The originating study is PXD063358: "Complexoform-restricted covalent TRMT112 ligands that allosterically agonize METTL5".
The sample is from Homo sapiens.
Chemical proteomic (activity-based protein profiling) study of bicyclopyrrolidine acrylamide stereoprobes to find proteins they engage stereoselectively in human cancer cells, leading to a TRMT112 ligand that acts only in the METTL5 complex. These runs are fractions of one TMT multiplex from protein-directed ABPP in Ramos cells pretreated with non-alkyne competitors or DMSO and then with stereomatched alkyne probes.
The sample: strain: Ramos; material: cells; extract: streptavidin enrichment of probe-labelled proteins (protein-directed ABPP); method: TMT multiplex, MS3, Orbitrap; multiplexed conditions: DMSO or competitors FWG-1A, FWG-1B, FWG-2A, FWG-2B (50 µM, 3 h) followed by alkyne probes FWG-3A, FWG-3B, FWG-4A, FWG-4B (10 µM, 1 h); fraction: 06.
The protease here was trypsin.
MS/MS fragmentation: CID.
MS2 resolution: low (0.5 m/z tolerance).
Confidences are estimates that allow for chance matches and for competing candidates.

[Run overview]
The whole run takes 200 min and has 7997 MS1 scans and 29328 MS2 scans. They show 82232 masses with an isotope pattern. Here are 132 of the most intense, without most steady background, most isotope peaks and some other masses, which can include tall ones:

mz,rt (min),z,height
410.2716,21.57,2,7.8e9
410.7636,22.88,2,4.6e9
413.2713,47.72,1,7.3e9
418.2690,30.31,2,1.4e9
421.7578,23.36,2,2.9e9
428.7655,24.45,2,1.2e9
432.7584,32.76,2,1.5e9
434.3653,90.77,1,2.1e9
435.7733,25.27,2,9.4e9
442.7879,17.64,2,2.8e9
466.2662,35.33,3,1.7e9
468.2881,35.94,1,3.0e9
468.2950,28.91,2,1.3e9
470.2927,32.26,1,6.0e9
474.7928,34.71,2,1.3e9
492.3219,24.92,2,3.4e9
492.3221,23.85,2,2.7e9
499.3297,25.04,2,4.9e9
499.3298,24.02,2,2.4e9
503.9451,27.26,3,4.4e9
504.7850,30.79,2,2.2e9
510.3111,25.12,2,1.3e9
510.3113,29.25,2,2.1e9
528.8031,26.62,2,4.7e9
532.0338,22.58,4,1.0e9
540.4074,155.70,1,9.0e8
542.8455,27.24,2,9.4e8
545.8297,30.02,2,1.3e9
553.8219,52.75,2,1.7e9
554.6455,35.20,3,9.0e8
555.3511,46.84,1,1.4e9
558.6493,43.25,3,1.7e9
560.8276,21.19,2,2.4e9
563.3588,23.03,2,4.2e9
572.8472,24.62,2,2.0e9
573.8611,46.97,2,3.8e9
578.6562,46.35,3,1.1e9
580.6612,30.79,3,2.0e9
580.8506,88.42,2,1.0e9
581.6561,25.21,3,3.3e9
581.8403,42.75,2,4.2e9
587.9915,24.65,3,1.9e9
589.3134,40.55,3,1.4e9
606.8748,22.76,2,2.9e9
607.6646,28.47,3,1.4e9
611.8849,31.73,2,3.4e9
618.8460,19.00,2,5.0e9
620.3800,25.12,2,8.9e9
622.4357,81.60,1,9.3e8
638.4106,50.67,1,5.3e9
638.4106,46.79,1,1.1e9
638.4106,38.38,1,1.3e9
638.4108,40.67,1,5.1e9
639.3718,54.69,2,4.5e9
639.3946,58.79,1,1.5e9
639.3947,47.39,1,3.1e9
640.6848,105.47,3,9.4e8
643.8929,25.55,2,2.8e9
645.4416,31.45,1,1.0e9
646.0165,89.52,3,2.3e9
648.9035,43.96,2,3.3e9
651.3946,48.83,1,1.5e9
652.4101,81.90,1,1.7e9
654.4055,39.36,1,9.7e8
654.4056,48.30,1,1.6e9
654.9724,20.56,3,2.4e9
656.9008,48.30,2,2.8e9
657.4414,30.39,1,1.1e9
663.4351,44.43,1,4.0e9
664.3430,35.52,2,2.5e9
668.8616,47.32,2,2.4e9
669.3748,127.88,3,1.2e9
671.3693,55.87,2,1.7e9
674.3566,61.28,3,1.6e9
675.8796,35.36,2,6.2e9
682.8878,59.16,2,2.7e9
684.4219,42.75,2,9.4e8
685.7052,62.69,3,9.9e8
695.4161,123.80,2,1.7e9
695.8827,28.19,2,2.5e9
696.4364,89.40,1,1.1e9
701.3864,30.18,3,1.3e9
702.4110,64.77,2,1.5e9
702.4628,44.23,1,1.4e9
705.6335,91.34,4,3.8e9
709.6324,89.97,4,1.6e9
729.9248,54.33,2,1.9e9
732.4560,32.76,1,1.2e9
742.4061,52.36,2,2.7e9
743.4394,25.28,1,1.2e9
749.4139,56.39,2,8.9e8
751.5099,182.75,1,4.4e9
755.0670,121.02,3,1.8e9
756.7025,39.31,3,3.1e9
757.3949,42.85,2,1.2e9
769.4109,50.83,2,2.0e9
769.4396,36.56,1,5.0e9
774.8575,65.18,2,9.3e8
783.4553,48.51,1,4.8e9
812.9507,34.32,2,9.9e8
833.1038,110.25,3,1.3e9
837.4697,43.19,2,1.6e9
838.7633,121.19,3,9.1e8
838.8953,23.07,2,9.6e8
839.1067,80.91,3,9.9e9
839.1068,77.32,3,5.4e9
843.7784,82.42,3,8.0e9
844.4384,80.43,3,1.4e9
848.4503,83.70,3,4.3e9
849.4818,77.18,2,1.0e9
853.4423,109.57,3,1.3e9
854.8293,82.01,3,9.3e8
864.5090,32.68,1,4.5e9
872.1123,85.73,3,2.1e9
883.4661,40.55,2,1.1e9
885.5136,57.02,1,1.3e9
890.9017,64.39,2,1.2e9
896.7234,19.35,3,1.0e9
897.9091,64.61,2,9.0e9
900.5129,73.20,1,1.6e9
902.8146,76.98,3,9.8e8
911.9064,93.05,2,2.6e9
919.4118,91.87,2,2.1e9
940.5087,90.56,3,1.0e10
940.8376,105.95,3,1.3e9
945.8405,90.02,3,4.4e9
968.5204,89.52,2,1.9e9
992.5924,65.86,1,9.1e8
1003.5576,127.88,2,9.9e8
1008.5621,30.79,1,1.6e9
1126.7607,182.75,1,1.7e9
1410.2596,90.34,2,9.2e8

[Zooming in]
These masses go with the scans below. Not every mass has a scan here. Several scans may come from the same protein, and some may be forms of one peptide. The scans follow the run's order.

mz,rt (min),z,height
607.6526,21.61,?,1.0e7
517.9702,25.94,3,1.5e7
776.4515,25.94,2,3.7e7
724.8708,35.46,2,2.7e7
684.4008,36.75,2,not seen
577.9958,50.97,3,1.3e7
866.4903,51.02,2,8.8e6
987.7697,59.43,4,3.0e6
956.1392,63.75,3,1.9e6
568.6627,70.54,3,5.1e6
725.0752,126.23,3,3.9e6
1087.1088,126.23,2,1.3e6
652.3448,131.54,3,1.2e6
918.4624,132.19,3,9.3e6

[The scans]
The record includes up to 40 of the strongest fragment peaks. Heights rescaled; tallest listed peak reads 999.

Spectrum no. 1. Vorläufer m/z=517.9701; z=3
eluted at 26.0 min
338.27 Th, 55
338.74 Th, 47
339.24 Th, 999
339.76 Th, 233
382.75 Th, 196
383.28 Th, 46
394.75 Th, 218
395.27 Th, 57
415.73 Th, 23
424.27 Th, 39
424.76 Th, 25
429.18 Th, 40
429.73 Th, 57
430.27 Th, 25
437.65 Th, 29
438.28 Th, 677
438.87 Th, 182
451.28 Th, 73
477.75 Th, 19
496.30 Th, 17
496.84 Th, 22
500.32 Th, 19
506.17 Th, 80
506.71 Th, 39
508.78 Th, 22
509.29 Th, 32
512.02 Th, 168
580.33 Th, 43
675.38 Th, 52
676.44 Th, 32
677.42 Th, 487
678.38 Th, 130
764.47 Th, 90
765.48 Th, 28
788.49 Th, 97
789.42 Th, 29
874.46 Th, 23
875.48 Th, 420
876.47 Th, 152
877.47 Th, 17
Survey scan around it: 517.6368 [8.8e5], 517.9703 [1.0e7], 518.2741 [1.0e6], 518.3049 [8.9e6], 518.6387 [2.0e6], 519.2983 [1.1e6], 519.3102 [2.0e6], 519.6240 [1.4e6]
Fragment matches:
ion	m/z
y1	451.28
y2	580.33
y3	677.42
y3 2+	339.24
y4	764.47
y4 2+	382.75
b3	675.38
b4	788.49
b4 2+	394.75
b5	875.48
b5 2+	438.28
p-H2O 3+	512.02
y3 isotope	678.38
y4 isotope	765.48
b4 isotope	789.42
b5 isotope	876.47
Candidate: [TMTpro]-QQNLSPEK[TMTpro]
Conf.: 0.99
From: Nuclear prelamin A recognition factor (NARF, Q9UHQ1)

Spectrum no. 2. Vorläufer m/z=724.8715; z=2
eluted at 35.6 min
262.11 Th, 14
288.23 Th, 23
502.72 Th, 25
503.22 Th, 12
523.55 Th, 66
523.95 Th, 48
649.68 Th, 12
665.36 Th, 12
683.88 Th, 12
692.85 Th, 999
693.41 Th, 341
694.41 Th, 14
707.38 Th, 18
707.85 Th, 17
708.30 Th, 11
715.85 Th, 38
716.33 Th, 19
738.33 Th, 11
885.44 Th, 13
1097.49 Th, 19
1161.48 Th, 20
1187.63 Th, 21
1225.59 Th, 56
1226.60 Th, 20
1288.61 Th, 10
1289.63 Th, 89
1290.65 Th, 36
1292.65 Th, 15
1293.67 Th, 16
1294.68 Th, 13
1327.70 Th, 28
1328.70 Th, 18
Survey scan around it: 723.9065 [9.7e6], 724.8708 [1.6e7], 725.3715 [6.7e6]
Fragment matches:
ion	m/z
y2	288.23
y5-H2O	693.41
p-H2O 2+	715.85
Candidate: [TMTpro]-SSSATYMELR
Conf.: 0.60

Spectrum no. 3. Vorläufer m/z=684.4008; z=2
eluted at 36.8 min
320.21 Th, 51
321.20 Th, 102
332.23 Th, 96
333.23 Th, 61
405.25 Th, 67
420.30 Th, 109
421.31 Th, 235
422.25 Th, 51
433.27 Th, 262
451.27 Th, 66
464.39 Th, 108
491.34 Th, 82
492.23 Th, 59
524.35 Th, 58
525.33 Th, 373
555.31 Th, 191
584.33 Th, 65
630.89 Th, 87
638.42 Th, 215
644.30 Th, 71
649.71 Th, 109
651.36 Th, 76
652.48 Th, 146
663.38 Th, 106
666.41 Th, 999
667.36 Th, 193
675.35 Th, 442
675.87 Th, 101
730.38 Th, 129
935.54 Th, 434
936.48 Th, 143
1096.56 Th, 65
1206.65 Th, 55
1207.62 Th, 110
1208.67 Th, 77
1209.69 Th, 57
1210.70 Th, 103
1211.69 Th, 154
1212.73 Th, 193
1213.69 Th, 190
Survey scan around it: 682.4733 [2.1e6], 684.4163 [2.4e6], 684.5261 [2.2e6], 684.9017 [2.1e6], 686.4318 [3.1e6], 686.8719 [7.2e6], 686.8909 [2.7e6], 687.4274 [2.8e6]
Fragment matches:
ion	m/z
y5	525.33
y6	638.42
y9	935.54
b1	433.27
b4	730.38
b8	1096.56
y4-NH3	451.27
b3-NH3	584.33
a1	405.25
p-H2O 2+	675.35
y9 isotope	936.48
Candidate: [TMTpro]-QPAELGPVPR
Conf.: 0.90
From: PIDD1 alternative open reading frame protein (PIDD1, C0HMD6)

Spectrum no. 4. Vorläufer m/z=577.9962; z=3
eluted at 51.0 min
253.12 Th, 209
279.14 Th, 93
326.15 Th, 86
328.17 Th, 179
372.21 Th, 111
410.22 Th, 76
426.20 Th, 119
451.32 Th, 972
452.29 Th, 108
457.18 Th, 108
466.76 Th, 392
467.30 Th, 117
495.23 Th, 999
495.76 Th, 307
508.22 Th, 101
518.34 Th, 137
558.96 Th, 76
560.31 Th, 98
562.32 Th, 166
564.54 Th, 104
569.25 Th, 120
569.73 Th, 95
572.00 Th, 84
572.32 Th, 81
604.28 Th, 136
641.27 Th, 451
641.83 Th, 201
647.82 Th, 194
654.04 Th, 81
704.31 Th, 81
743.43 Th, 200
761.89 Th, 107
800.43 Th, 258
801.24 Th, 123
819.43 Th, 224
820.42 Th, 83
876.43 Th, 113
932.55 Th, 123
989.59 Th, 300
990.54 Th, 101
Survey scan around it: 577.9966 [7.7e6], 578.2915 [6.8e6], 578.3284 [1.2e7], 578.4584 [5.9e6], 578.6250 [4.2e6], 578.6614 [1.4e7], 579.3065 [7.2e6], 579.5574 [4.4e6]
Fragment matches:
ion	m/z
y1	451.32
y3	743.43
y3 2+	372.21
y4	800.43
y5 2+	457.18
b3	604.28
b5	819.43
b5 2+	410.22
b6	932.55
b6 2+	466.76
b7	989.59
b7 2+	495.23
b9 2+	641.27
y2-H2O	562.32
p-H2O 3+	572.00
y1 isotope	452.29
y4 isotope	801.24
b5 isotope	820.42
b7 isotope	990.54
Candidate: [TMTpro]-EVASQLGYEK[TMTpro]
Conf.: 0.99
From: Ras guanyl-releasing protein 3 (RASGRP3, Q8IV61)

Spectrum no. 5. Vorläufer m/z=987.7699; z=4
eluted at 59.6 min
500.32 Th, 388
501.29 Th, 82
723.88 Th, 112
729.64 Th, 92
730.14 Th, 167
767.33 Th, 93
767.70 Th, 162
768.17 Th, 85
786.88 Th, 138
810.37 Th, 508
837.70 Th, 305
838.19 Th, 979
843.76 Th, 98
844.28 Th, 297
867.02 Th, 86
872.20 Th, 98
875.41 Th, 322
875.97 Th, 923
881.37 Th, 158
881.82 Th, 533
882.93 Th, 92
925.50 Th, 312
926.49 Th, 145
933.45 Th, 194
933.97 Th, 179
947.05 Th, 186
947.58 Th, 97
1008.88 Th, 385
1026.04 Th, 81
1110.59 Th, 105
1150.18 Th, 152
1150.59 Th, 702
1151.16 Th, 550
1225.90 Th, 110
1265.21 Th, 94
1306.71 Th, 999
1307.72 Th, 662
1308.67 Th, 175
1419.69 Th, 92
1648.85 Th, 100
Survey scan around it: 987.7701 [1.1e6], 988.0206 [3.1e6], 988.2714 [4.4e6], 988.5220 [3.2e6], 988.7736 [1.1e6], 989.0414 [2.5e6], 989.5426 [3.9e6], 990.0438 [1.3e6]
Fragment matches:
ion	m/z
y4	500.32
y9	925.50
y11	1110.59
y13	1306.71
y14	1419.69
y17	1648.85
b17 2+	933.45
b21 3+	767.70
b23 3+	810.37
b24 2+	1265.21
b27 3+	947.05
b29 3+	1008.88
b36 3+	1225.90
b25 3+ or y18 2+	881.82
b21 2+ or b34 3+	1150.59
y4 isotope	501.29
y9 isotope	926.49
y13 isotope	1307.72
Candidate: [TMTpro]-EGAAPGAARPTAPNAQTPSHLGATLPVGQPVGGDPEVR
Conf.: 0.90
From: SHC-transforming protein 1 (SHC1, P29353)

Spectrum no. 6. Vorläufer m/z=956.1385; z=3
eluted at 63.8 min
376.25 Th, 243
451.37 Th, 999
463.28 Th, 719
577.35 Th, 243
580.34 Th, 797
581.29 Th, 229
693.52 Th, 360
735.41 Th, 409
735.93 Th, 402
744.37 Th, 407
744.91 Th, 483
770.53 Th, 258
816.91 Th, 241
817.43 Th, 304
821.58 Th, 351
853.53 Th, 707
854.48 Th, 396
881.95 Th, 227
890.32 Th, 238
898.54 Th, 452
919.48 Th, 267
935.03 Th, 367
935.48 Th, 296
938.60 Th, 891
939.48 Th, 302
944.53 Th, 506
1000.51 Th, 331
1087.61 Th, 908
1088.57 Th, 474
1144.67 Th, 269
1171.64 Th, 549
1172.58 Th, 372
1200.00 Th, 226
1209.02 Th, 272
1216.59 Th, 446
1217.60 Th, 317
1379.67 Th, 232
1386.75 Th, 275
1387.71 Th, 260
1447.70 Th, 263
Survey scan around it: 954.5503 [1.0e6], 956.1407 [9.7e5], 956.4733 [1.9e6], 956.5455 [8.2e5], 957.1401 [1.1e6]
Fragment matches:
ion	m/z
y1	451.37
y2	580.34
y3	693.52
y4	853.53
y5	1000.51
y7	1216.59
y8	1379.67
b1	376.25
b2	463.28
b5	770.53
b6	898.54
b9	1171.64
b11	1386.75
b12 2+	744.37
b14 2+	890.32
b19 2+	1209.02
b12-H2O 2+	735.41
b13-H2O 2+	816.91
y6 or b17 2+	1087.61
b19-H2O 2+ or b19-NH3 2+	1200.00
y2 isotope	581.29
y4 isotope	854.48
b9 isotope	1172.58
y7 isotope	1217.60
b11 isotope	1387.71
Candidate: [TMTpro]-ASPPLQDSASQTYESM[Oxidation]C[Carbamidomethyl]LEK[TMTpro]
Conf.: 0.99
From: Transcription regulator protein BACH1 (BACH1, O14867)

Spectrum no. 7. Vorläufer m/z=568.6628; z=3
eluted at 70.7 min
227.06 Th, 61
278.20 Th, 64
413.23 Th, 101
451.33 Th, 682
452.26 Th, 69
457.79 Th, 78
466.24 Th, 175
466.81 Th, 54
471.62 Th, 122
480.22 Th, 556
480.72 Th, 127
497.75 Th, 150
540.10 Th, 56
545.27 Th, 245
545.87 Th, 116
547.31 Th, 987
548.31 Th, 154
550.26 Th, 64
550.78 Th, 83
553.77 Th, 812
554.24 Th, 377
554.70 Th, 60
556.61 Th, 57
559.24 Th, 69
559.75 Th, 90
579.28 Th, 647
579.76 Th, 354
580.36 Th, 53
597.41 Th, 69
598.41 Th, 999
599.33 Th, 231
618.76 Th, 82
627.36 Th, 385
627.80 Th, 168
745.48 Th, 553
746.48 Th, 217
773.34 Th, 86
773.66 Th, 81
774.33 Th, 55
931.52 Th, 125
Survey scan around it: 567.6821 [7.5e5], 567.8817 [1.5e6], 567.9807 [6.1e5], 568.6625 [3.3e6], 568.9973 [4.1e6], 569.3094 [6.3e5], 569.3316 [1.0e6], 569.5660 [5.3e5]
Fragment matches:
ion	m/z
y1	451.33
y2	598.41
y3	745.48
y4	931.52
y4 2+	466.24
y6 2+	579.28
b2	547.31
b4	773.34
b5 2+	480.22
b6 2+	553.77
b7 2+	627.36
b6-NH3 2+ or b6-H2O 2+	545.27
y1 isotope	452.26
b2 isotope	548.31
y2 isotope	599.33
y3 isotope	746.48
Candidate: NK[TMTpro]PEWFFK[TMTpro]
Conf.: 0.99
From: Glutathione S-transferase omega-1 (GSTO1, P78417)

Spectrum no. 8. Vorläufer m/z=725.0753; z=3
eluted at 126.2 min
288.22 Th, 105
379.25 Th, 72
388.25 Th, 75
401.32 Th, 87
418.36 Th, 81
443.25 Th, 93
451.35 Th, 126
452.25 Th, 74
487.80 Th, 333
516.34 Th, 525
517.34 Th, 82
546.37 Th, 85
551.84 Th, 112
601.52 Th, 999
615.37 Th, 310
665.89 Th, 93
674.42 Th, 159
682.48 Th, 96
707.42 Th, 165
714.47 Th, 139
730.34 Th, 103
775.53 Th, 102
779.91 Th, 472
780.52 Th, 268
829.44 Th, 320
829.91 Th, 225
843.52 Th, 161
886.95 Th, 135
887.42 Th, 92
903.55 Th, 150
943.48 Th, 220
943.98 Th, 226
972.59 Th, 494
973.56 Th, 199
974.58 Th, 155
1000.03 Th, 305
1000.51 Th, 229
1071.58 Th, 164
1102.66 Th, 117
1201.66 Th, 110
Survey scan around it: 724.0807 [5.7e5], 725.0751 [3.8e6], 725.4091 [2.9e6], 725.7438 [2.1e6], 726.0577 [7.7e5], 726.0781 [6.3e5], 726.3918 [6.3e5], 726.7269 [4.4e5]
Fragment matches:
ion	m/z
y2	288.22
y3	401.32
y4	516.34
y5	615.37
y6	714.47
y7	843.52
y8	972.59
y9	1071.58
b1	418.36
b2	546.37
b3	674.42
b4	775.53
b4 2+	388.25
b5	903.55
b6 2+	487.80
b7	1102.66
b7 2+	551.84
b8	1201.66
b8 2+	601.52
b9 2+	665.89
b10 2+	730.34
b11 2+	779.91
b12 2+	829.44
b13 2+	886.95
b14 2+	943.98
b15 2+	1000.03
b4-H2O 2+	379.25
y4 isotope	517.34
y8 isotope	973.56
Candidate: [TMTpro]-LQQTQAQVEEVVDIIR
Conf.: 0.99
From: Vesicle-associated membrane protein 1 (VAMP1, P23763)

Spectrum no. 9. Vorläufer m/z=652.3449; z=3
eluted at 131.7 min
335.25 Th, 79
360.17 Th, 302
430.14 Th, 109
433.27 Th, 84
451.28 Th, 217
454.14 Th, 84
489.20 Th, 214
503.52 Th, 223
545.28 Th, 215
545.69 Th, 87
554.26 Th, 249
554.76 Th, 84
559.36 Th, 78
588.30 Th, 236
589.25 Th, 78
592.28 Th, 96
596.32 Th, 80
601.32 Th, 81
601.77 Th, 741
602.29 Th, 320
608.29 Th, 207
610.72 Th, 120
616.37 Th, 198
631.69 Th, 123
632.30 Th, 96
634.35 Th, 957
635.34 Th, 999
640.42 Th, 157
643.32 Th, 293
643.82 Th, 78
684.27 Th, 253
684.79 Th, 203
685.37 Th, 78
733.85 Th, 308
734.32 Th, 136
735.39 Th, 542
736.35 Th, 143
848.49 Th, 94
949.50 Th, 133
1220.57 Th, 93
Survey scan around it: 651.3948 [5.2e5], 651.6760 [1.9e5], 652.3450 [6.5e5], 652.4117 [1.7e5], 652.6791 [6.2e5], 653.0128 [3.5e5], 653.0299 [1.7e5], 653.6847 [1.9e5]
Fragment matches:
ion	m/z
y3	360.17
y4	489.20
y5	588.30
y6	735.39
y7	848.49
y8	949.50
b3	632.30
b7 2+	554.26
b8	1220.57
b8 2+	610.72
b9 2+	684.27
b10 2+	733.85
b7-H2O 2+	545.28
b8-H2O 2+	601.77
y5 isotope	589.25
y6 isotope	736.35
Candidate: [TMTpro]-DVLC[Carbamidomethyl]DVTIFVEGQR
Conf.: 0.90
From: Transcription regulator protein BACH1 (BACH1, O14867)

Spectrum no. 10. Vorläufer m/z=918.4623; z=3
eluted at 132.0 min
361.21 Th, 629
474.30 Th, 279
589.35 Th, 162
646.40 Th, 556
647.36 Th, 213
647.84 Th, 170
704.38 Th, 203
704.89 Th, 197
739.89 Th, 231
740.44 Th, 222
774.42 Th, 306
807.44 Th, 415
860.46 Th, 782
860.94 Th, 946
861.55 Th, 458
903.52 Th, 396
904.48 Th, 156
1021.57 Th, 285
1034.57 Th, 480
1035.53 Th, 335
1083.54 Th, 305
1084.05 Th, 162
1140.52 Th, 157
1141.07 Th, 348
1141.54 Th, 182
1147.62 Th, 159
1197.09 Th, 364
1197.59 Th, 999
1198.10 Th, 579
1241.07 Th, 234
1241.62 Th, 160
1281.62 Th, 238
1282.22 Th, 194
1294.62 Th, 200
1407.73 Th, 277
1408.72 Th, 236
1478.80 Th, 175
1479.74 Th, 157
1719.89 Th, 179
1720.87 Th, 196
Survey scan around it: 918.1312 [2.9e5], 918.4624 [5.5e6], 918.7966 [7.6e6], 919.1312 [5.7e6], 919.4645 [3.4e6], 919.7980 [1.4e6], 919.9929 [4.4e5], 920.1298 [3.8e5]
Fragment matches:
ion	m/z
y3	361.21
y4	474.30
y5	589.35
y6	646.40
y7	774.42
y8	903.52
y9	1034.57
y10	1147.62
b5	807.44
b7	1021.57
b10	1294.62
b10 2+	647.84
b11	1407.73
b11 2+	704.38
b12	1478.80
b12 2+	739.89
b14	1719.89
b14 2+	860.94
b19 2+	1140.52
b21 2+	1241.07
b22-H2O 2+ or b22-NH3 2+	1281.62
y6 isotope	647.36
y8 isotope	904.48
y9 isotope	1035.53
b11 isotope	1408.72
b12 isotope	1479.74
b14 isotope	1720.87
Candidate: [TMTpro]-GADC[Carbamidomethyl]VLTSGEIAQIMEQGDLSVR
Conf.: 0.99
From: Nuclear prelamin A recognition factor (NARF, Q9UHQ1)

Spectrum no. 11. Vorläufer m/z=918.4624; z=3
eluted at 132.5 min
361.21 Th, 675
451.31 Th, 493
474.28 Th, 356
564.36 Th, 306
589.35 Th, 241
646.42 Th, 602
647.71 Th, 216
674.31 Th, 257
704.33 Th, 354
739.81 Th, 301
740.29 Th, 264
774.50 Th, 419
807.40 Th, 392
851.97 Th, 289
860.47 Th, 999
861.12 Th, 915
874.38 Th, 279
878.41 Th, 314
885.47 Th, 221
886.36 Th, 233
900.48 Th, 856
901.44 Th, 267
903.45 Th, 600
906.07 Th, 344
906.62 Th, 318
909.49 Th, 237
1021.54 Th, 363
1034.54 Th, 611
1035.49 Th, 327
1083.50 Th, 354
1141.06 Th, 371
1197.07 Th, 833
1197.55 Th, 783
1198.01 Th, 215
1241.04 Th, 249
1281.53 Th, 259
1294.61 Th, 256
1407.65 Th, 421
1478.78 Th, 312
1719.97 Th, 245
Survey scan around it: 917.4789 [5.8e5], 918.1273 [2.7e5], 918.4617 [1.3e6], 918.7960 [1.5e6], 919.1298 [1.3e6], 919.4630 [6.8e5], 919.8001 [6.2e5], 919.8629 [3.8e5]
Same precursor as scan 10 and at about the same time. The peaks in common include scan 10's b21 2+, y3, y4, y5, y6, y7, y8 and y9.
Fragment matches:
ion	m/z
y3	361.21
y4	474.28
y5	589.35
y6	646.42
y7	774.50
y8	903.45
y9	1034.54
y12 2+	674.31
b5	807.40
b7	1021.54
b10	1294.61
b11	1407.65
b11 2+	704.33
b12	1478.78
b12 2+	739.81
b14	1719.97
b14 2+	860.47
b18 2+	1083.50
b20 2+	1197.55
b21 2+	1241.04
y8-H2O	885.47
y8-NH3	886.36
b22-H2O 2+ or b22-NH3 2+	1281.53
y9 isotope	1035.49
Candidate: [TMTpro]-GADC[Carbamidomethyl]VLTSGEIAQIMEQGDLSVR
Conf.: 0.99
From: Nuclear prelamin A recognition factor (NARF, Q9UHQ1)

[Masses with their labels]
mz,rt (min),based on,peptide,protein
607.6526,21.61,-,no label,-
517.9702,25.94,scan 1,[TMTpro]-QQNLSPEK[TMTpro],NARF
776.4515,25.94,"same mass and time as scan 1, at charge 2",[TMTpro]-QQNLSPEK[TMTpro],NARF
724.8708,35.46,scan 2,[TMTpro]-SSSATYMELR (uncertain),-
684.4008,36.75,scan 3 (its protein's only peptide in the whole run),[TMTpro]-QPAELGPVPR,PIDD1 (rests on one peptide)
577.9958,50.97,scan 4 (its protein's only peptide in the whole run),[TMTpro]-EVASQLGYEK[TMTpro],RASGRP3 (rests on one peptide)
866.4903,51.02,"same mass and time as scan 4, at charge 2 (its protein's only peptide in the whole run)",[TMTpro]-EVASQLGYEK[TMTpro],RASGRP3 (rests on one peptide)
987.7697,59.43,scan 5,[TMTpro]-EGAAPGAARPTAPNAQTPSHLGATLPVGQPVGGDPEVR,SHC1
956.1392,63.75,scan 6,[TMTpro]-ASPPLQDSASQTYESM[Oxidation]C[Carbamidomethyl]LEK[TMTpro],BACH1
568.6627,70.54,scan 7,NK[TMTpro]PEWFFK[TMTpro],GSTO1
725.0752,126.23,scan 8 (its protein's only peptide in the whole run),[TMTpro]-LQQTQAQVEEVVDIIR,VAMP1 (rests on one peptide)
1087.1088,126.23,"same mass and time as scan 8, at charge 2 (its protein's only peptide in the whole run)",[TMTpro]-LQQTQAQVEEVVDIIR,VAMP1 (rests on one peptide)
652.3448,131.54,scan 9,[TMTpro]-DVLC[Carbamidomethyl]DVTIFVEGQR,BACH1
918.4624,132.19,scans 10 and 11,[TMTpro]-GADC[Carbamidomethyl]VLTSGEIAQIMEQGDLSVR,NARF

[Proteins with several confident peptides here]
- Scans 1, 10 and 11: 2 peptides of Nuclear prelamin A recognition factor (NARF, Q9UHQ1). These scans cover residues 212-219 and 249-271 of its 456 residues.
- Scans 6 and 9: 2 peptides of Transcription regulator protein BACH1 (BACH1, O14867). These scans cover residues 31-44 and 195-214 of its 736 residues.